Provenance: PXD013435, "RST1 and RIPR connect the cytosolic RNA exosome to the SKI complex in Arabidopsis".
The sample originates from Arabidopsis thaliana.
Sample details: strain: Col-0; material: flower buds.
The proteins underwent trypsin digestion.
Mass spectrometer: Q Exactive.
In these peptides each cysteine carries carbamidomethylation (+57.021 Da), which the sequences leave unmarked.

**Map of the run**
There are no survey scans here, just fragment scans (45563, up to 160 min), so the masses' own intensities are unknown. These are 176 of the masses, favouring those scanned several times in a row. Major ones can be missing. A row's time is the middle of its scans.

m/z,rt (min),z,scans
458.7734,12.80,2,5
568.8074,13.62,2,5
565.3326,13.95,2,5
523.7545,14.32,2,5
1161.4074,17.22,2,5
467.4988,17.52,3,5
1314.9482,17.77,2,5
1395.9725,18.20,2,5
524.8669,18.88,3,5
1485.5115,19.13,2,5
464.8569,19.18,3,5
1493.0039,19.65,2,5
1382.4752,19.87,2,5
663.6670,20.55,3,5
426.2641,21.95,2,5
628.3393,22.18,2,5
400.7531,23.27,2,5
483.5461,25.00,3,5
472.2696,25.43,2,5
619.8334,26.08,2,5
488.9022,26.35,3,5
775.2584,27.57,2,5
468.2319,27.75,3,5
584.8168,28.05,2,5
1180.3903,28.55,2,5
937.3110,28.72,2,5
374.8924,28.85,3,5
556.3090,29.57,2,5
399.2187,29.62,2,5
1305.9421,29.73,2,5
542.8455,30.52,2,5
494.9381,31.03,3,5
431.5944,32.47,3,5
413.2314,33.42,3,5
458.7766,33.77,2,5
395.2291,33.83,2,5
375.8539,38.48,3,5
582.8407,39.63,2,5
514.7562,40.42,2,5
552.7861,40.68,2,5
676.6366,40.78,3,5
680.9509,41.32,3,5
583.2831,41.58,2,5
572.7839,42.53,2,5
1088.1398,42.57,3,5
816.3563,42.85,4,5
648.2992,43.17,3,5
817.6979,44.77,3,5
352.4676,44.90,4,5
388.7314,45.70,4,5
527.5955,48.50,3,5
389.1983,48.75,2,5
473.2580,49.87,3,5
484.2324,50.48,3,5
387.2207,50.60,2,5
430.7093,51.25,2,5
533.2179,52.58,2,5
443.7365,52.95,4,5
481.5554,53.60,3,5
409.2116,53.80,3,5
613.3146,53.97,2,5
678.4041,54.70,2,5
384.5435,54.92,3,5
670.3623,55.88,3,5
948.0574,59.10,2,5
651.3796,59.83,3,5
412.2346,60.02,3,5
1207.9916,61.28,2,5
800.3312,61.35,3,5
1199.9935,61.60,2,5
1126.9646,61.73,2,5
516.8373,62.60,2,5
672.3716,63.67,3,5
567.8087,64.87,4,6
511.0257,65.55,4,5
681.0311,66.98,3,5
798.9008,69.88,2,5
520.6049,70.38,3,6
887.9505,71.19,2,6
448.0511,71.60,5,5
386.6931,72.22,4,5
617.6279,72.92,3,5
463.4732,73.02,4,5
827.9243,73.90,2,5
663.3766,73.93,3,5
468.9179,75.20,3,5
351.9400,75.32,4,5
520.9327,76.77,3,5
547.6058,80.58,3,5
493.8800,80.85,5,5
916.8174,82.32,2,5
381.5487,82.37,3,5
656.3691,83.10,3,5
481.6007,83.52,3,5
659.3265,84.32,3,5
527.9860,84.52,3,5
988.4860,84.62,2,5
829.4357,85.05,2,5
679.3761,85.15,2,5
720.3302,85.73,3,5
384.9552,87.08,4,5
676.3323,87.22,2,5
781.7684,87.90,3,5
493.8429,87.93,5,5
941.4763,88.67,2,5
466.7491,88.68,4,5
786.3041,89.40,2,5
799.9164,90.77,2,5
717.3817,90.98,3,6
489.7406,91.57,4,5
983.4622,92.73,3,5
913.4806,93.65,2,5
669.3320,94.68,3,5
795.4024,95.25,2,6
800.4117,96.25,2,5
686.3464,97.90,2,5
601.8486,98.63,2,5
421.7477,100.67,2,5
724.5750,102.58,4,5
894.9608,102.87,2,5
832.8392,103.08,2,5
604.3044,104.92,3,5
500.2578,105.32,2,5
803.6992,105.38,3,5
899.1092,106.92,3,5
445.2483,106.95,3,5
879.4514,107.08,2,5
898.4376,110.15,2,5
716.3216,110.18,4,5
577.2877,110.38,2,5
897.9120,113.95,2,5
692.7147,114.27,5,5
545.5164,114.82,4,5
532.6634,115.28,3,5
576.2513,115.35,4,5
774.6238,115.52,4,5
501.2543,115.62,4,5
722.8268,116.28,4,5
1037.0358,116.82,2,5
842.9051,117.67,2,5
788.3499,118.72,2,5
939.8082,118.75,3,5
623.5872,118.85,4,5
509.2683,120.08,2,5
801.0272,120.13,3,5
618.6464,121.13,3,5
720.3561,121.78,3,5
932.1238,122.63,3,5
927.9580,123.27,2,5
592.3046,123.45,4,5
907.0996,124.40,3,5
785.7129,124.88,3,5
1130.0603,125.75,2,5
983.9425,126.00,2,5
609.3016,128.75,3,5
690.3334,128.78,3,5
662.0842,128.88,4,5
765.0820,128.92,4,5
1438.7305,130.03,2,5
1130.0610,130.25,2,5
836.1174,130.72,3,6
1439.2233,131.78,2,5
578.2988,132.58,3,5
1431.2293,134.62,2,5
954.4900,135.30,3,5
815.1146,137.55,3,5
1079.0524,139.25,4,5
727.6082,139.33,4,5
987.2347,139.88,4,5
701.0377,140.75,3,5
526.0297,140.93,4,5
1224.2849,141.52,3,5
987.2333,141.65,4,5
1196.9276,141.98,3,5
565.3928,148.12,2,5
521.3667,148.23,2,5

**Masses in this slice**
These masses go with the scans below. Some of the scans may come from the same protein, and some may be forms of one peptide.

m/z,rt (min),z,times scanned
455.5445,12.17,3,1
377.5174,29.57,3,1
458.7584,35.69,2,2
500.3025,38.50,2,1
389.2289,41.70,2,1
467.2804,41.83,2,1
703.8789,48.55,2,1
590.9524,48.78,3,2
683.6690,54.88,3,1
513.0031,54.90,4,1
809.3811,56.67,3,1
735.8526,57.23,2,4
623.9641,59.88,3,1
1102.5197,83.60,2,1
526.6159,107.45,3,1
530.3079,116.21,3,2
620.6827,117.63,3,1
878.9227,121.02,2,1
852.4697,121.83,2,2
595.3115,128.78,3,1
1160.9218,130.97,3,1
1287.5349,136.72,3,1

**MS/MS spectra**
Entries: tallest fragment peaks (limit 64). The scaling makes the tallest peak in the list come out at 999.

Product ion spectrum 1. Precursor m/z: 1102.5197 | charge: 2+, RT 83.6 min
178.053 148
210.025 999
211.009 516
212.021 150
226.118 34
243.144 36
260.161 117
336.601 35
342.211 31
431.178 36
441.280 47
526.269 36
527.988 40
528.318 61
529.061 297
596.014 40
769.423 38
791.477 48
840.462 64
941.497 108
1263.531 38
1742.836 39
Putative peptide: NKVVQAEATGAEDSGGIDSDLQ - 90%
Protein: Vacuolar protein sorting-associated protein 2 homolog 1 (VPS2.1, Q9SKI2)
Ions assigned:
178.053 148 unassigned
210.025 999 unassigned
211.009 516 unassigned
212.021 150 unassigned
226.118 34 b2-NH3
243.144 36 b2
260.161 117 y2
336.601 35 unassigned
342.211 31 b3
431.178 36 unassigned
441.280 47 b4
526.269 36 unassigned
527.988 40 unassigned
528.318 61 unassigned
529.061 297 unassigned
596.014 40 unassigned
769.423 38 b7
791.477 48 unassigned
840.462 64 b8
941.497 108 b9
1263.531 38 y13
1742.836 39 b18

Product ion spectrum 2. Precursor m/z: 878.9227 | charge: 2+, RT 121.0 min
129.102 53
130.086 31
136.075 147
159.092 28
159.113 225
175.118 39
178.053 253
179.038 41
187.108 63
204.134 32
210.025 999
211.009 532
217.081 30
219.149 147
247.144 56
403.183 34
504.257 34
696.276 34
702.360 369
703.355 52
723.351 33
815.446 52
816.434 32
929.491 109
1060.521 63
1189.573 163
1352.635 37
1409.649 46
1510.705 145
Putative peptide: FVTGYEMNLPTPTMR - 99%
Protein: Transcription factor GTE4 (GTE4, Q9LNC4)
Ions assigned:
129.102 53 unassigned
130.086 31 unassigned
136.075 147 immonium Y
159.092 28 unassigned
159.113 225 unassigned
175.118 39 y1
178.053 253 unassigned
179.038 41 unassigned
187.108 63 unassigned
204.134 32 unassigned
210.025 999 unassigned
211.009 532 unassigned
217.081 30 unassigned
219.149 147 a2
247.144 56 b2
403.183 34 unassigned
504.257 34 y4
696.276 34 unassigned
702.360 369 y6
703.355 52 unassigned
723.351 33 unassigned
815.446 52 y7
816.434 32 unassigned
929.491 109 y8
1060.521 63 y9
1189.573 163 y10
1352.635 37 y11
1409.649 46 y12
1510.705 145 y13

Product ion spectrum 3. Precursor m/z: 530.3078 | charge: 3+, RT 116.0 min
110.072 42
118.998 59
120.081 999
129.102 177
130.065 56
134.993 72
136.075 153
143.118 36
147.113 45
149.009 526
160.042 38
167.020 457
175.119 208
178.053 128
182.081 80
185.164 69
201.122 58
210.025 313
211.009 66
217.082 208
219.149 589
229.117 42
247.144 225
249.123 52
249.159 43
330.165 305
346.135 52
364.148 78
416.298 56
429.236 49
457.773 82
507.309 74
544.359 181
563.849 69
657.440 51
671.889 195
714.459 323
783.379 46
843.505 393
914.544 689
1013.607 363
Putative peptide: VFTDIVAEGLQIKR - 99%
Protein: GDSL esterase/lipase EXL6 (EXL6, Q93X94)
Ions assigned:
110.072 42 unassigned
118.998 59 unassigned
120.081 999 immonium F
129.102 177 unassigned
130.065 56 unassigned
134.993 72 unassigned
136.075 153 unassigned
143.118 36 unassigned
147.113 45 unassigned
149.009 526 unassigned
160.042 38 unassigned
167.020 457 unassigned
175.119 208 y1
178.053 128 unassigned
182.081 80 unassigned
185.164 69 unassigned
201.122 58 internal-DI-CO
210.025 313 unassigned
211.009 66 unassigned
217.082 208 internal-TD
219.149 589 a2
229.117 42 internal-DI
247.144 225 b2
249.123 52 internal-FT
249.159 43 unassigned
330.165 305 internal-TDI
346.135 52 unassigned
364.148 78 internal-FTD
416.298 56 y3
429.236 49 internal-TDIV
457.773 82 y8^2+
507.309 74 y9^2+
544.359 181 y4
563.849 69 y10^2+
657.440 51 y5
671.889 195 y12^2+
714.459 323 y6
783.379 46 unassigned
843.505 393 y7
914.544 689 y8
1013.607 363 y9

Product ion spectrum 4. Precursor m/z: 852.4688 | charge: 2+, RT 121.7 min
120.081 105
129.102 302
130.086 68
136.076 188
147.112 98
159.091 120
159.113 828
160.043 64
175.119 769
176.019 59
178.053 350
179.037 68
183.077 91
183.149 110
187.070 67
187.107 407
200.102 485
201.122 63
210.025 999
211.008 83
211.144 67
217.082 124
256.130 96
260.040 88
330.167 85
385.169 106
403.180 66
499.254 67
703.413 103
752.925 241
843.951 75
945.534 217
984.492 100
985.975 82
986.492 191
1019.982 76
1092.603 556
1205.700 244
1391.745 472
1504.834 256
Putative peptide: AQLGEIFELDRATLK - 99%
Protein: Photosystem II CP47 reaction center protein (psbB, P56777)
Ions assigned:
120.081 105 immonium F
129.102 302 y1-H2O
130.086 68 y1-NH3
136.076 188 unassigned
147.112 98 y1
159.091 120 unassigned
159.113 828 unassigned
160.043 64 unassigned
175.119 769 unassigned
176.019 59 unassigned
178.053 350 unassigned
179.037 68 unassigned
183.077 91 b2-NH3
183.149 110 unassigned
187.070 67 unassigned
187.107 407 unassigned
200.102 485 b2
201.122 63 unassigned
210.025 999 unassigned
211.008 83 unassigned
211.144 67 unassigned
217.082 124 unassigned
256.130 96 unassigned
260.040 88 unassigned
330.167 85 unassigned
385.169 106 unassigned
403.180 66 unassigned
499.254 67 b5
703.413 103 y6
752.925 241 y13^2+
843.951 75 precursor-NH3^2+
945.534 217 y8
984.492 100 b9-NH3
985.975 82 unassigned
986.492 191 unassigned
1019.982 76 unassigned
1092.603 556 y9
1205.700 244 y10
1391.745 472 y12
1504.834 256 y13

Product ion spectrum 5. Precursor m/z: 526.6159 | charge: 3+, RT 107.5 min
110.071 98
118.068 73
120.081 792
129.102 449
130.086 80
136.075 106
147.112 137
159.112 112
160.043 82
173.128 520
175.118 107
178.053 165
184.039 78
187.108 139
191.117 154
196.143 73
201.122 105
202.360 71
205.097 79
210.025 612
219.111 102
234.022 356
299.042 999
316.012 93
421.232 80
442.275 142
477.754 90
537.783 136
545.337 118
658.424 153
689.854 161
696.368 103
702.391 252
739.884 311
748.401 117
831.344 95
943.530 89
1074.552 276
Putative peptide: VSGFLMSDKLEVPR - 90%
Protein: Protein DEFECTIVE IN EXINE FORMATION 1 (DEX1, F4IYM4)
Ions assigned:
110.071 98 unassigned
118.068 73 unassigned
120.081 792 immonium F
129.102 449 unassigned
130.086 80 unassigned
136.075 106 unassigned
147.112 137 unassigned
159.112 112 a2
160.043 82 unassigned
173.128 520 unassigned
175.118 107 y1
178.053 165 unassigned
184.039 78 unassigned
187.108 139 b2
191.117 154 unassigned
196.143 73 unassigned
201.122 105 unassigned
202.360 71 unassigned
205.097 79 unassigned
210.025 612 unassigned
219.111 102 unassigned
234.022 356 unassigned
299.042 999 unassigned
316.012 93 unassigned
421.232 80 unassigned
442.275 142 unassigned
477.754 90 unassigned
537.783 136 y9^2+
545.337 118 unassigned
658.424 153 unassigned
689.854 161 unassigned
696.368 103 y12^2+
702.391 252 unassigned
739.884 311 y13^2+
748.401 117 unassigned
831.344 95 unassigned
943.530 89 y8
1074.552 276 y9

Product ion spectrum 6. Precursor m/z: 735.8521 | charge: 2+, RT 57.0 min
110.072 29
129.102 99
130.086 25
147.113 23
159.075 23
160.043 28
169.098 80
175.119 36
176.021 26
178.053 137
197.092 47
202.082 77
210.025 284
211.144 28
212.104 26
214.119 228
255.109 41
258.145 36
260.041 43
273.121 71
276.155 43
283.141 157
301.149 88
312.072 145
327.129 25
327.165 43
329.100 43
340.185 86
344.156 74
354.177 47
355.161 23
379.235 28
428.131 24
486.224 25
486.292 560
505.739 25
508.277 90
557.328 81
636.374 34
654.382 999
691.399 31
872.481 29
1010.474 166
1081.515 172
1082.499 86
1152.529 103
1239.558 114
Putative peptide: unidentified

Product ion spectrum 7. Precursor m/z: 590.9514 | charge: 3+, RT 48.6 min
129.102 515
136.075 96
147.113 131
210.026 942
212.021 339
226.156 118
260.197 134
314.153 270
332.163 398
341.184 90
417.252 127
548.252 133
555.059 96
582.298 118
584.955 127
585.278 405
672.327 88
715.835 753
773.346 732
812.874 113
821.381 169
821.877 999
Putative peptide: KPN(deam)SGYGGRTEVEYGR - 90%
Protein: Uncharacterized protein (AXX17_At3g31880, A0A178VBF3)
Ions assigned:
129.102 515 unassigned
136.075 96 immonium Y
147.113 131 unassigned
210.026 942 unassigned
212.021 339 unassigned
226.156 118 b2
260.197 134 unassigned
314.153 270 unassigned
332.163 398 unassigned
341.184 90 b3
417.252 127 unassigned
548.252 133 y15^3+
555.059 96 unassigned
582.298 118 unassigned
584.955 127 precursor-H2O^3+
585.278 405 precursor-NH3^3+
672.327 88 y12^2+
715.835 753 y13^2+
773.346 732 y14^2+
812.874 113 y15-H2O^2+
821.381 169 unassigned
821.877 999 y15^2+

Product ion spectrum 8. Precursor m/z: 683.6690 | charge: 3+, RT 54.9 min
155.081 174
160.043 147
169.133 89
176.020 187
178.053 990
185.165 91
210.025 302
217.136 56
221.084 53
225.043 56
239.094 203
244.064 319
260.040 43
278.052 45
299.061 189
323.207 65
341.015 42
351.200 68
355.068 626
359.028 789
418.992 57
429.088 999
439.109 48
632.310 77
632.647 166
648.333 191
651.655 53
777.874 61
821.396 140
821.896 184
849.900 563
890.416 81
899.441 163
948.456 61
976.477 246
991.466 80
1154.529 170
Putative peptide: PGPVGSGSDFGRKPNSGYGGR - 90%
Protein: Uncharacterized protein (AXX17_At3g31880, A0A178VBF3)
Ions assigned:
155.081 174 b2
160.043 147 unassigned
169.133 89 unassigned
176.020 187 unassigned
178.053 990 unassigned
185.165 91 unassigned
210.025 302 unassigned
217.136 56 unassigned
221.084 53 unassigned
225.043 56 unassigned
239.094 203 unassigned
244.064 319 unassigned
260.040 43 unassigned
278.052 45 unassigned
299.061 189 unassigned
323.207 65 a4
341.015 42 unassigned
351.200 68 b4
355.068 626 unassigned
359.028 789 unassigned
418.992 57 unassigned
429.088 999 unassigned
439.109 48 unassigned
632.310 77 y19^3+
632.647 166 y19^3+ isotope
648.333 191 y12^2+
651.655 53 unassigned
777.874 61 y15^2+
821.396 140 y16^2+
821.896 184 y16^2+ isotope
849.900 563 y17^2+
890.416 81 y18-H2O^2+
899.441 163 y18^2+
948.456 61 unassigned
976.477 246 y20^2+
991.466 80 unassigned
1154.529 170 unassigned

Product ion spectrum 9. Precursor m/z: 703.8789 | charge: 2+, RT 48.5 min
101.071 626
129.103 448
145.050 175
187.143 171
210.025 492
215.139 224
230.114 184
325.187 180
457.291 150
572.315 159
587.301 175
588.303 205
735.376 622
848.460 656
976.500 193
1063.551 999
Putative peptide: ITQSQIYDRPGK with an M+1 precursor - 99%
Protein: Protein DEFECTIVE IN EXINE FORMATION 1 (DEX1, F4IYM4)
Ions assigned:
101.071 626 immonium Q
129.103 448 y1-H2O
145.050 175 unassigned
187.143 171 a2
210.025 492 unassigned
215.139 224 b2
230.114 184 internal-TQ
325.187 180 b3-H2O
457.291 150 y4
572.315 159 y5
587.301 175 y10-H2O^2+
588.303 205 unassigned
735.376 622 y6
848.460 656 y7
976.500 193 unassigned
1063.551 999 y9

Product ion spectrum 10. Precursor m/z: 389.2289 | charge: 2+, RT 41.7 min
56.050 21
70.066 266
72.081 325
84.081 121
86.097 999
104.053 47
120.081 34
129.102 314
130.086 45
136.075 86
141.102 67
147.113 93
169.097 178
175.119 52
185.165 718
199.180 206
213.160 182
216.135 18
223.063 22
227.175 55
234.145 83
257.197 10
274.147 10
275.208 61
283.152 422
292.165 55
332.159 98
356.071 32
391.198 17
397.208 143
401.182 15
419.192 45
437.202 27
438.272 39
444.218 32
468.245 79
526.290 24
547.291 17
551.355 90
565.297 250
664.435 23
Putative peptide: LVPAYSK - 90%
Protein: GDSL esterase/lipase EXL6 (EXL6, Q93X94)
Ions assigned:
56.050 21 unassigned
70.066 266 immonium P
72.081 325 immonium V
84.081 121 immonium K-NH3
86.097 999 immonium L/I
104.053 47 unassigned
120.081 34 unassigned
129.102 314 y1-H2O
130.086 45 y1-NH3
136.075 86 immonium Y
141.102 67 internal-PA-CO
147.113 93 y1
169.097 178 internal-PA
175.119 52 unassigned
185.165 718 a2
199.180 206 unassigned
213.160 182 b2
216.135 18 y2-H2O
223.063 22 unassigned
227.175 55 unassigned
234.145 83 y2
257.197 10 unassigned
274.147 10 y5-H2O^2+
275.208 61 unassigned
283.152 422 y5^2+
292.165 55 unassigned
332.159 98 internal-PAY
356.071 32 unassigned
391.198 17 unassigned
397.208 143 y3
401.182 15 unassigned
419.192 45 internal-PAYS
437.202 27 unassigned
438.272 39 unassigned
444.218 32 unassigned
468.245 79 y4
526.290 24 unassigned
547.291 17 y5-H2O
551.355 90 unassigned
565.297 250 y5
664.435 23 unassigned

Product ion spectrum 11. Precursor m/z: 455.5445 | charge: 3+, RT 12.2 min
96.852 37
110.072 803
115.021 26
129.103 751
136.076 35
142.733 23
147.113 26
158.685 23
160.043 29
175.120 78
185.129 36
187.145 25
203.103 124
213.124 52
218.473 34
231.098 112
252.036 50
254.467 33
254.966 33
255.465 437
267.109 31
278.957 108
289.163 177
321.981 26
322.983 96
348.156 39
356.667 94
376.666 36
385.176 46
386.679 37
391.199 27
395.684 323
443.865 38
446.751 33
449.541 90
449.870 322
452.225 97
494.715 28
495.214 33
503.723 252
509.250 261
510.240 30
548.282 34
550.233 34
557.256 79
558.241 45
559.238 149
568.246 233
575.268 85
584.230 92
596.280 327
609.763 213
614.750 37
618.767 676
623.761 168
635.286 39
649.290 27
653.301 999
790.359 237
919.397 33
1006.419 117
Putative peptide: KTESEHGSGYGGR - 99%
Protein: Uncharacterized protein (AXX17_At3g31880, A0A178VBF3)
Ions assigned:
96.852 37 unassigned
110.072 803 immonium H
115.021 26 unassigned
129.103 751 unassigned
136.076 35 immonium Y
142.733 23 unassigned
147.113 26 unassigned
158.685 23 unassigned
160.043 29 unassigned
175.120 78 y1
185.129 36 unassigned
187.145 25 unassigned
203.103 124 internal-TE-CO
213.124 52 b2-NH3
218.473 34 unassigned
231.098 112 internal-TE
252.036 50 unassigned
254.467 33 unassigned
254.966 33 unassigned
255.465 437 unassigned
267.109 31 internal-EH
278.957 108 unassigned
289.163 177 y3
321.981 26 unassigned
322.983 96 unassigned
348.156 39 b6-NH3^2+
356.667 94 b6^2+
376.666 36 b7-NH3^2+
385.176 46 b7^2+
386.679 37 y8-H2O^2+
391.199 27 unassigned
395.684 323 y8^2+
443.865 38 unassigned
446.751 33 unassigned
449.541 90 precursor-H2O^3+
449.870 322 precursor-NH3^3+
452.225 97 y4
494.715 28 y10-H2O^2+
495.214 33 y10-NH3^2+
503.723 252 y10^2+
509.250 261 y5
510.240 30 unassigned
548.282 34 unassigned
550.233 34 unassigned
557.256 79 b5-H2O
558.241 45 b5-NH3
559.238 149 y11-H2O^2+
568.246 233 y11^2+
575.268 85 b5
584.230 92 unassigned
596.280 327 y6
609.763 213 y12-H2O^2+
614.750 37 unassigned
618.767 676 y12^2+
623.761 168 unassigned
635.286 39 y7-H2O
649.290 27 unassigned
653.301 999 y7
790.359 237 y8
919.397 33 y9
1006.419 117 unassigned

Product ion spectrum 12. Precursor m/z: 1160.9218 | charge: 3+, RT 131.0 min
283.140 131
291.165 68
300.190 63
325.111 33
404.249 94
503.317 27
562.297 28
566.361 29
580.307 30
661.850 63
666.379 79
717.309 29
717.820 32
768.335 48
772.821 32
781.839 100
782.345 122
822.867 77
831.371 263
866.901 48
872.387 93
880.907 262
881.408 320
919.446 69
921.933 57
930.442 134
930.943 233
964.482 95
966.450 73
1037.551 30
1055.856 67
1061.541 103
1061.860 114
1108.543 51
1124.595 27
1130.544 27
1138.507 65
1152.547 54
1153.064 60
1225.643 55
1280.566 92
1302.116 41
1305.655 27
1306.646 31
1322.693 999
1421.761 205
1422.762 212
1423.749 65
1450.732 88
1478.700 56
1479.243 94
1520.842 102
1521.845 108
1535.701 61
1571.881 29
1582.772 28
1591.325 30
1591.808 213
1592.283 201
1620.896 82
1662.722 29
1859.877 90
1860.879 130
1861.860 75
Putative peptide: SLVPQGPSIGDVDGDGHTEVVVPTSSGNIYVLSGK - 90%
Protein: Protein DEFECTIVE IN EXINE FORMATION 1 (DEX1, F4IYM4)
Ions assigned:
283.140 131 internal-PQG
291.165 68 y3
300.190 63 b3
325.111 33 unassigned
404.249 94 y4
503.317 27 y5
562.297 28 unassigned
566.361 29 unassigned
580.307 30 internal-PQGPSI
661.850 63 y13^2+
666.379 79 y6
717.309 29 unassigned
717.820 32 unassigned
768.335 48 unassigned
772.821 32 unassigned
781.839 100 unassigned
782.345 122 unassigned
822.867 77 unassigned
831.371 263 unassigned
866.901 48 b18^2+
872.387 93 unassigned
880.907 262 unassigned
881.408 320 unassigned
919.446 69 unassigned
921.933 57 unassigned
930.442 134 unassigned
930.943 233 unassigned
964.482 95 unassigned
966.450 73 unassigned
1037.551 30 y10
1055.856 67 unassigned
1061.541 103 unassigned
1061.860 114 unassigned
1108.543 51 y22^2+
1124.595 27 y11
1130.544 27 unassigned
1138.507 65 unassigned
1152.547 54 unassigned
1153.064 60 unassigned
1225.643 55 y12
1280.566 92 unassigned
1302.116 41 unassigned
1305.655 27 unassigned
1306.646 31 unassigned
1322.693 999 y13
1421.761 205 y14
1422.762 212 y14 isotope
1423.749 65 unassigned
1450.732 88 unassigned
1478.700 56 unassigned
1479.243 94 unassigned
1520.842 102 y15
1521.845 108 y15 isotope
1535.701 61 unassigned
1571.881 29 unassigned
1582.772 28 y32-NH3^2+
1591.325 30 unassigned
1591.808 213 unassigned
1592.283 201 unassigned
1620.896 82 unassigned
1662.722 29 unassigned
1859.877 90 unassigned
1860.879 130 unassigned
1861.860 75 b19

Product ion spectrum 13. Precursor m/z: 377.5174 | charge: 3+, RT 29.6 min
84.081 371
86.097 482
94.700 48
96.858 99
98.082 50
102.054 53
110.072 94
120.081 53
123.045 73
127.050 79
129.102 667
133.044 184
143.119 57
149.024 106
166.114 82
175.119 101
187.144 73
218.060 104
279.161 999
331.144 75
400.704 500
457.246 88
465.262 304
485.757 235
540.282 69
Putative peptide: CGIAGDPERR - 99%
Protein: Phospholipase D delta (PLDDELTA, Q9C5Y0)
Ions assigned:
84.081 371 unassigned
86.097 482 immonium L/I
94.700 48 unassigned
96.858 99 unassigned
98.082 50 unassigned
102.054 53 immonium E
110.072 94 unassigned
120.081 53 unassigned
123.045 73 unassigned
127.050 79 unassigned
129.102 667 unassigned
133.044 184 a1
143.119 57 unassigned
149.024 106 unassigned
166.114 82 y2^2+
175.119 101 y1
187.144 73 unassigned
218.060 104 b2
279.161 999 y4^2+
331.144 75 b3
400.704 500 y7^2+
457.246 88 y8^2+
465.262 304 unassigned
485.757 235 y9^2+
540.282 69 unassigned

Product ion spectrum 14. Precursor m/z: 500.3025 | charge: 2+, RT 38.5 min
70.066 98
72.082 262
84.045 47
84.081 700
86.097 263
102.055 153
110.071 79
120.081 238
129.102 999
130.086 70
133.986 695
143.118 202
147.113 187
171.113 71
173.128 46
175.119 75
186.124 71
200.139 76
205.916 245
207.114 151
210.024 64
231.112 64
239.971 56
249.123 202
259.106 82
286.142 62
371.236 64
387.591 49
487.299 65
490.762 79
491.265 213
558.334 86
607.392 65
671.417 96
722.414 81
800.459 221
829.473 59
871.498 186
Putative peptide: KAELAIQAR - 99%
Protein: Transcription factor GTE4 (GTE4, Q9LNC4)
Ions assigned:
70.066 98 unassigned
72.082 262 unassigned
84.045 47 immonium E-H2O
84.081 700 immonium K-NH3
86.097 263 immonium L/I
102.055 153 immonium E
110.071 79 unassigned
120.081 238 unassigned
129.102 999 unassigned
130.086 70 unassigned
133.986 695 unassigned
143.118 202 unassigned
147.113 187 unassigned
171.113 71 unassigned
173.128 46 unassigned
175.119 75 y1
186.124 71 unassigned
200.139 76 b2
205.916 245 unassigned
207.114 151 unassigned
210.024 64 unassigned
231.112 64 unassigned
239.971 56 unassigned
249.123 202 unassigned
259.106 82 unassigned
286.142 62 unassigned
371.236 64 unassigned
387.591 49 unassigned
487.299 65 y4
490.762 79 unassigned
491.265 213 unassigned
558.334 86 y5
607.392 65 unassigned
671.417 96 y6
722.414 81 unassigned
800.459 221 y7
829.473 59 unassigned
871.498 186 y8

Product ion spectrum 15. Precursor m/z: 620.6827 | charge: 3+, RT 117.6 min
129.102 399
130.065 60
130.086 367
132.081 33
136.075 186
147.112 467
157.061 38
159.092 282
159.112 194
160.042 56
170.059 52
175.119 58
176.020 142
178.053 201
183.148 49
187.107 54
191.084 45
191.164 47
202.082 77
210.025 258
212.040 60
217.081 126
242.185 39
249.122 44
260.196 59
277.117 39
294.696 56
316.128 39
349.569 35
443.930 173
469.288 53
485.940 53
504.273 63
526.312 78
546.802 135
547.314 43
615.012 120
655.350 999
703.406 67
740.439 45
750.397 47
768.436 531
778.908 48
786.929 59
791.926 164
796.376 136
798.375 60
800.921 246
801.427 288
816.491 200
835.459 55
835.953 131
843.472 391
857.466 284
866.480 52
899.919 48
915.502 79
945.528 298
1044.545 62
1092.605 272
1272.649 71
Relative to scan 4, this peptide measures about 156.10 Da heavier. Shared peaks include that scan's y1, y6, y8 and y9. Moved by the same mass: that scan's b5 to 655.350 (b6 here).
Putative peptide: RAQLGEIFELDRATLK - 99%
Protein: Photosystem II CP47 reaction center protein (psbB, P56777)
Ions assigned:
129.102 399 y1-H2O
130.065 60 unassigned
130.086 367 y1-NH3
132.081 33 unassigned
136.075 186 unassigned
147.112 467 y1
157.061 38 unassigned
159.092 282 unassigned
159.112 194 unassigned
160.042 56 unassigned
170.059 52 unassigned
175.119 58 unassigned
176.020 142 unassigned
178.053 201 unassigned
183.148 49 unassigned
187.107 54 unassigned
191.084 45 unassigned
191.164 47 unassigned
202.082 77 unassigned
210.025 258 unassigned
212.040 60 unassigned
217.081 126 unassigned
242.185 39 y2-H2O
249.122 44 internal-FE-CO
260.196 59 y2
277.117 39 internal-FE
294.696 56 y5^2+
316.128 39 unassigned
349.569 35 unassigned
443.930 173 unassigned
469.288 53 b4
485.940 53 unassigned
504.273 63 unassigned
526.312 78 b5
546.802 135 y9^2+
547.314 43 unassigned
615.012 120 precursor-NH3^3+
655.350 999 b6
703.406 67 y6
740.439 45 a7
750.397 47 b13^2+
768.436 531 b7
778.908 48 unassigned
786.929 59 unassigned
791.926 164 b14-H2O^2+
796.376 136 unassigned
798.375 60 unassigned
800.921 246 b14^2+
801.427 288 b14^2+ isotope
816.491 200 y7
835.459 55 unassigned
835.953 131 unassigned
843.472 391 y15-H2O^2+
857.466 284 b15^2+
866.480 52 unassigned
899.919 48 unassigned
915.502 79 b8
945.528 298 y8
1044.545 62 b9
1092.605 272 y9
1272.649 71 b11

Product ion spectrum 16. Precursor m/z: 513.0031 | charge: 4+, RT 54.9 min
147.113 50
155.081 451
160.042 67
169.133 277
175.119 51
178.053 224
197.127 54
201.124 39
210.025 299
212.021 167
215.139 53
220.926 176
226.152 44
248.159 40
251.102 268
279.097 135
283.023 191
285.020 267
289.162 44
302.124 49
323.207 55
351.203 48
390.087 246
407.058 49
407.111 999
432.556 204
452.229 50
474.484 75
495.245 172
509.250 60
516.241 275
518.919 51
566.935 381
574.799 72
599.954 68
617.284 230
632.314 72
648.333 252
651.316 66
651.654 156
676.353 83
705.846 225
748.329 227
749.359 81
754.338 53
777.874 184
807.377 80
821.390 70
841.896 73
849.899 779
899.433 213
Same neutral mass as scan 8, in a different charge state and at about the same time. Shared peaks include that scan's b2, b4, y12^2+, y15^2+, y16^2+, y17^2+, y18^2+ and y19^3+.
Putative peptide: PGPVGSGSDFGRKPNSGYGGR - 99%
Protein: Uncharacterized protein (AXX17_At3g31880, A0A178VBF3)
Ions assigned:
147.113 50 unassigned
155.081 451 b2
160.042 67 unassigned
169.133 277 internal-PV-CO
175.119 51 y1
178.053 224 unassigned
197.127 54 internal-PV
201.124 39 unassigned
210.025 299 unassigned
212.021 167 unassigned
215.139 53 unassigned
220.926 176 unassigned
226.152 44 unassigned
248.159 40 unassigned
251.102 268 unassigned
279.097 135 unassigned
283.023 191 unassigned
285.020 267 unassigned
289.162 44 y3
302.124 49 unassigned
323.207 55 a4
351.203 48 b4
390.087 246 unassigned
407.058 49 unassigned
407.111 999 unassigned
432.556 204 y12^3+
452.229 50 y4
474.484 75 y19^4+
495.245 172 unassigned
509.250 60 y5
516.241 275 unassigned
518.919 51 y15^3+
566.935 381 y17^3+
574.799 72 y11^2+
599.954 68 y18^3+
617.284 230 unassigned
632.314 72 y19^3+
648.333 252 y12^2+
651.316 66 y20^3+
651.654 156 unassigned
676.353 83 unassigned
705.846 225 y13^2+
748.329 227 unassigned
749.359 81 y14^2+
754.338 53 b9
777.874 184 y15^2+
807.377 80 y8
821.390 70 y16^2+
841.896 73 unassigned
849.899 779 y17^2+
899.433 213 y18^2+

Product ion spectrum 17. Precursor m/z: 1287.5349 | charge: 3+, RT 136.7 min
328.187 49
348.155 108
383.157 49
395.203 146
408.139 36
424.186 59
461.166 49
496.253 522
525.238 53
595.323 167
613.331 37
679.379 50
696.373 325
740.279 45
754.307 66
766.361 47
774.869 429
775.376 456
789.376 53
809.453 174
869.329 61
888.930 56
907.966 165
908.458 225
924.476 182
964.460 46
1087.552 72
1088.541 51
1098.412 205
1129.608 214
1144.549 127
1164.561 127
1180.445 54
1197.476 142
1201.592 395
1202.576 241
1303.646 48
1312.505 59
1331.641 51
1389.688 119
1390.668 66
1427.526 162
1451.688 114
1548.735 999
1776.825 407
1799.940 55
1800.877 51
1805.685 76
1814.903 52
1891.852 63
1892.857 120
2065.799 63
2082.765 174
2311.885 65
Putative peptide: PYYTNDDNDVDDFTEYDPMPYSGGYDITVTYGR with an M+2 precursor - 99%
Protein: Uncharacterized protein (AXX17_At3g31880, A0A178VBF3)
Ions assigned:
328.187 49 unassigned
348.155 108 internal-PYS
383.157 49 unassigned
395.203 146 y3
408.139 36 internal-EYD
424.186 59 b3
461.166 49 unassigned
496.253 522 y4
525.238 53 b4
595.323 167 y5
613.331 37 unassigned
679.379 50 unassigned
696.373 325 y6
740.279 45 unassigned
754.307 66 b6
766.361 47 y14-NH3^2+
774.869 429 y14^2+
775.376 456 y14^2+ isotope
789.376 53 unassigned
809.453 174 y7
869.329 61 b7
888.930 56 y16^2+
907.966 165 unassigned
908.458 225 unassigned
924.476 182 y8
964.460 46 unassigned
1087.552 72 y9
1088.541 51 unassigned
1098.412 205 b9
1129.608 214 unassigned
1144.549 127 y10
1164.561 127 unassigned
1180.445 54 b10-NH3
1197.476 142 b10
1201.592 395 y11
1202.576 241 unassigned
1303.646 48 unassigned
1312.505 59 b11
1331.641 51 unassigned
1389.688 119 unassigned
1390.668 66 unassigned
1427.526 162 b12
1451.688 114 y13
1548.735 999 y14
1776.825 407 y16
1799.940 55 unassigned
1800.877 51 unassigned
1805.685 76 unassigned
1814.903 52 unassigned
1891.852 63 y17
1892.857 120 y17 isotope
2065.799 63 unassigned
2082.765 174 b17
2311.885 65 unassigned

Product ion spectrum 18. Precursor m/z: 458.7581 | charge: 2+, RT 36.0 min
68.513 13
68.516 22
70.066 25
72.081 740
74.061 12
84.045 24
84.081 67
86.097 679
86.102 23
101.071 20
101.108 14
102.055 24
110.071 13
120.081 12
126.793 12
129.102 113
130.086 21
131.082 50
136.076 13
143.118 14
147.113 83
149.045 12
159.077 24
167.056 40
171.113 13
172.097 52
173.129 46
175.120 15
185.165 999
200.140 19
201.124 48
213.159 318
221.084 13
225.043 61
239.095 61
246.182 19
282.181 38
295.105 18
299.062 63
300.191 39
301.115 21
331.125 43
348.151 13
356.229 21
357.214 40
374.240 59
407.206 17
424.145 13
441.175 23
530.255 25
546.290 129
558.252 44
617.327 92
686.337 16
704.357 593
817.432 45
Putative peptide: VLSAGDQVK - 99%
Protein: GDSL esterase/lipase EXL6 (EXL6, Q93X94)
Ions assigned:
68.513 13 unassigned
68.516 22 unassigned
70.066 25 unassigned
72.081 740 immonium V
74.061 12 unassigned
84.045 24 immonium Q-NH3
84.081 67 immonium K-NH3
86.097 679 immonium L/I
86.102 23 unassigned
101.071 20 immonium Q
101.108 14 immonium K
102.055 24 unassigned
110.071 13 unassigned
120.081 12 unassigned
126.793 12 unassigned
129.102 113 y1-H2O
130.086 21 y1-NH3
131.082 50 internal-SA-CO
136.076 13 unassigned
143.118 14 unassigned
147.113 83 y1
149.045 12 unassigned
159.077 24 internal-SA
167.056 40 unassigned
171.113 13 unassigned
172.097 52 unassigned
173.129 46 internal-LS-CO
175.120 15 unassigned
185.165 999 a2
200.140 19 unassigned
201.124 48 internal-LS
213.159 318 b2
221.084 13 unassigned
225.043 61 unassigned
239.095 61 unassigned
246.182 19 y2
282.181 38 b3-H2O
295.105 18 unassigned
299.062 63 unassigned
300.191 39 b3
301.115 21 internal-GDQ
331.125 43 internal-SAGD
348.151 13 unassigned
356.229 21 y3-H2O
357.214 40 y3-NH3
374.240 59 y3
407.206 17 unassigned
424.145 13 unassigned
441.175 23 unassigned
530.255 25 unassigned
546.290 129 y5
558.252 44 unassigned
617.327 92 y6
686.337 16 y7-H2O
704.357 593 y7
817.432 45 y8

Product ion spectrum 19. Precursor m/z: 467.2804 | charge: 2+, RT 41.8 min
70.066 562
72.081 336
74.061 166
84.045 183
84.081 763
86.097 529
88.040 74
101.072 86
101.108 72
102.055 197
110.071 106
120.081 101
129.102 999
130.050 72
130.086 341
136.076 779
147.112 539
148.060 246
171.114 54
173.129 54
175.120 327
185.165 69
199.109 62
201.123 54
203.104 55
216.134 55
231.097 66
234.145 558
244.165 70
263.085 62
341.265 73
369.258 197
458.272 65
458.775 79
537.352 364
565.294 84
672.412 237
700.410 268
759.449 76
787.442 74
Relative to scan 10, the neutral mass is about 156.10 Da heavier. Shared peaks include scan 10's y1, y2 and y5. Moved by the same mass: that scan's b2 to 369.258 (b3 here).
Putative peptide: RLVPAYSK - 70%; alternatively another sequence or form - 30%
Protein: GDSL esterase/lipase EXL6 (EXL6, Q93X94), if the peptide is right
Ions assigned:
70.066 562 immonium P
72.081 336 immonium V
74.061 166 unassigned
84.045 183 unassigned
84.081 763 immonium K-NH3
86.097 529 immonium L/I
88.040 74 unassigned
101.072 86 unassigned
101.108 72 immonium K
102.055 197 unassigned
110.071 106 unassigned
120.081 101 unassigned
129.102 999 y1-H2O
130.050 72 unassigned
130.086 341 y1-NH3
136.076 779 immonium Y
147.112 539 y1
148.060 246 unassigned
171.114 54 unassigned
173.129 54 unassigned
175.120 327 unassigned
185.165 69 unassigned
199.109 62 unassigned
201.123 54 unassigned
203.104 55 unassigned
216.134 55 y2-H2O
231.097 66 unassigned
234.145 558 y2
244.165 70 unassigned
263.085 62 unassigned
341.265 73 a3
369.258 197 b3
458.272 65 precursor-H2O^2+
458.775 79 unassigned
537.352 364 b5
565.294 84 y5
672.412 237 a6
700.410 268 b6
759.449 76 a7
787.442 74 b7

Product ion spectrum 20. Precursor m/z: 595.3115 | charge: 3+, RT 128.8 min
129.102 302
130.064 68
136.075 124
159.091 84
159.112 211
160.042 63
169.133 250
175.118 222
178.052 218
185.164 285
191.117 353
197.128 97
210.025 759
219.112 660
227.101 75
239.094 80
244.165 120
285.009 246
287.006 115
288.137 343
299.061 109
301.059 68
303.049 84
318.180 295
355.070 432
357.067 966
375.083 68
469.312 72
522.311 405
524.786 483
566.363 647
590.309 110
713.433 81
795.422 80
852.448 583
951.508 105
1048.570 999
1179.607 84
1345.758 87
Putative peptide: FAVMGVMPVGCLPIHR - 99%
Protein: GDSL esterase/lipase EXL6 (EXL6, Q93X94)
Ions assigned:
129.102 302 unassigned
130.064 68 unassigned
136.075 124 unassigned
159.091 84 unassigned
159.112 211 unassigned
160.042 63 unassigned
169.133 250 internal-PV-CO
175.118 222 y1
178.052 218 unassigned
185.164 285 unassigned
191.117 353 a2
197.128 97 internal-PV
210.025 759 unassigned
219.112 660 b2
227.101 75 unassigned
239.094 80 unassigned
244.165 120 unassigned
285.009 246 unassigned
287.006 115 unassigned
288.137 343 internal-VMG
299.061 109 unassigned
301.059 68 unassigned
303.049 84 unassigned
318.180 295 b3
355.070 432 unassigned
357.067 966 unassigned
375.083 68 unassigned
469.312 72 unassigned
522.311 405 y4
524.786 483 y9^2+
566.363 647 unassigned
590.309 110 y10^2+
713.433 81 unassigned
795.422 80 y6
852.448 583 y7
951.508 105 y8
1048.570 999 y9
1179.607 84 y10
1345.758 87 unassigned

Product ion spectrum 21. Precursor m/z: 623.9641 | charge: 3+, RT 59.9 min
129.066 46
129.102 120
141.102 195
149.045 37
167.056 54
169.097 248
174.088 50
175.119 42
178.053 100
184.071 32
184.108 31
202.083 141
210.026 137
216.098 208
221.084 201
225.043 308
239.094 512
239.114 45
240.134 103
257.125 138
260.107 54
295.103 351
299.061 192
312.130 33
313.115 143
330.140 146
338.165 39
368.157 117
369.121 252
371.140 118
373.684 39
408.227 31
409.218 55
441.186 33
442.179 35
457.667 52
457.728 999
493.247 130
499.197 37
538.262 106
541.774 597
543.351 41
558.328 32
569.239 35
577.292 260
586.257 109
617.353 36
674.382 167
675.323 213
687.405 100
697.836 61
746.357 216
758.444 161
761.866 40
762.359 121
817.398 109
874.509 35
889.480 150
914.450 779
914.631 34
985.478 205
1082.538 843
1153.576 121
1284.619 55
Putative peptide: NSQQQMAPAPAAHEFSR - 90%
Protein: Transcription factor GTE4 (GTE4, Q9LNC4)
Ions assigned:
129.066 46 unassigned
129.102 120 unassigned
141.102 195 internal-AP-CO
149.045 37 unassigned
167.056 54 unassigned
169.097 248 internal-AP
174.088 50 a2
175.119 42 y1
178.053 100 unassigned
184.071 32 b2-H2O
184.108 31 unassigned
202.083 141 b2
210.026 137 unassigned
216.098 208 internal-SQ
221.084 201 unassigned
225.043 308 unassigned
239.094 512 unassigned
239.114 45 unassigned
240.134 103 internal-APA
257.125 138 internal-QQ
260.107 54 internal-QM
295.103 351 unassigned
299.061 192 unassigned
312.130 33 b3-H2O
313.115 143 b3-NH3
330.140 146 b3
338.165 39 y5^2+
368.157 117 unassigned
369.121 252 unassigned
371.140 118 unassigned
373.684 39 y6^2+
408.227 31 internal-PAPAA
409.218 55 y3
441.186 33 unassigned
442.179 35 unassigned
457.667 52 unassigned
457.728 999 y8^2+
493.247 130 y9^2+
499.197 37 unassigned
538.262 106 y4
541.774 597 y10^2+
543.351 41 unassigned
558.328 32 unassigned
569.239 35 unassigned
577.292 260 y11^2+
586.257 109 b5
617.353 36 unassigned
674.382 167 unassigned
675.323 213 y5
687.405 100 unassigned
697.836 61 y13-H2O^2+
746.357 216 y6
758.444 161 unassigned
761.866 40 y14-H2O^2+
762.359 121 y14-NH3^2+
817.398 109 y7
874.509 35 unassigned
889.480 150 unassigned
914.450 779 y8
914.631 34 unassigned
985.478 205 y9
1082.538 843 y10
1153.576 121 y11
1284.619 55 y12
Further peaks fit a co-eluting peptide: AASQMAGSPSVLK/2 at m/z 623.83, with 543.351 -> y5, 687.405 -> y7, 758.444 -> y8, 889.480 -> y9

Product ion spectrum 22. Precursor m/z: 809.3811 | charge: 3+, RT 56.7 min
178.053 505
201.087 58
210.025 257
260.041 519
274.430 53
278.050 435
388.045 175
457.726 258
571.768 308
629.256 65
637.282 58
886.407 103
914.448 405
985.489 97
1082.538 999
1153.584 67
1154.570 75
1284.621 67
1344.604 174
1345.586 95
Relative to scan 21, the neutral mass is about 556.25 Da heavier. Shared peaks include scan 21's y8, y8^2+, y9, y10, y11 and y12. Shifted by that mass: scan 21's b3 to 886.407 (b8 here).
Putative peptide: AEAERNSQQQMAPAPAAHEFSR - 90%
Protein: Transcription factor GTE4 (GTE4, Q9LNC4)
Ions assigned:
178.053 505 unassigned
201.087 58 b2
210.025 257 unassigned
260.041 519 unassigned
274.430 53 unassigned
278.050 435 unassigned
388.045 175 unassigned
457.726 258 y8^2+
571.768 308 b10^2+
629.256 65 unassigned
637.282 58 b11^2+
886.407 103 b8
914.448 405 y8
985.489 97 y9
1082.538 999 y10
1153.584 67 y11
1154.570 75 unassigned
1284.621 67 y12
1344.604 174 b12
1345.586 95 unassigned

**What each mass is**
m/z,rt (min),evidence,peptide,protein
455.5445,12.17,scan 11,KTESEHGSGYGGR,Uncharacterized protein (A0A178VBF3)
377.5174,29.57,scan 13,CGIAGDPERR,PLDDELTA
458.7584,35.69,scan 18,VLSAGDQVK,EXL6
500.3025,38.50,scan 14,KAELAIQAR,GTE4
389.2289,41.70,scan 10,LVPAYSK,EXL6
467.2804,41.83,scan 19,RLVPAYSK (uncertain),"EXL6, if the peptide is right"
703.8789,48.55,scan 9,ITQSQIYDRPGK with an M+1 precursor,DEX1
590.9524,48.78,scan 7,KPN(deam)SGYGGRTEVEYGR,Uncharacterized protein (A0A178VBF3)
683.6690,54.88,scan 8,PGPVGSGSDFGRKPNSGYGGR,Uncharacterized protein (A0A178VBF3)
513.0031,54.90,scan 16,PGPVGSGSDFGRKPNSGYGGR,Uncharacterized protein (A0A178VBF3)
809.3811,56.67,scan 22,AEAERNSQQQMAPAPAAHEFSR,GTE4
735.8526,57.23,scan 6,unlabelled,-
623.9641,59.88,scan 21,NSQQQMAPAPAAHEFSR,GTE4
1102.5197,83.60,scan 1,NKVVQAEATGAEDSGGIDSDLQ,VPS2.1
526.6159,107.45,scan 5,VSGFLMSDKLEVPR,DEX1
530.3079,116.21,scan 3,VFTDIVAEGLQIKR,EXL6
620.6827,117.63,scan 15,RAQLGEIFELDRATLK,psbB
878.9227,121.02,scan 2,FVTGYEMNLPTPTMR,GTE4
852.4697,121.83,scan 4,AQLGEIFELDRATLK,psbB
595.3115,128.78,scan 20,FAVMGVMPVGCLPIHR,EXL6
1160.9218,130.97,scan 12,SLVPQGPSIGDVDGDGHTEVVVPTSSGNIYVLSGK,DEX1
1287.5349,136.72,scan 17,PYYTNDDNDVDDFTEYDPMPYSGGYDITVTYGR with an M+2 precursor,Uncharacterized protein (A0A178VBF3)

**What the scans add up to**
- Scans 2, 14, 21 and 22: 4 peptides of Transcription factor GTE4 (GTE4, Q9LNC4). These scans cover residues 532-546 and 680-710 of its 766 residues.
- Scans 3, 10, 18 and 20: 4 peptides of GDSL esterase/lipase EXL6 (EXL6, Q93X94). These scans cover residues 75-95, 127-135 and 212-227 of its 343 residues. Scan 19 may belong here too.
- Scans 4 and 15: 2 peptides of Photosystem II CP47 reaction center protein (psbB, P56777). These scans cover residues 423-438 of its 508 residues.
- Scans 5, 9 and 12: 3 peptides of Protein DEFECTIVE IN EXINE FORMATION 1 (DEX1, F4IYM4). These scans cover residues 148-161, 592-626 and 806-817 of its 896 residues.
- Scans 7, 8, 11, 16 and 17: 4 peptides of Uncharacterized protein (AXX17_At3g31880, A0A178VBF3). These scans cover residues 2-34 and 85-125 of its 312 residues.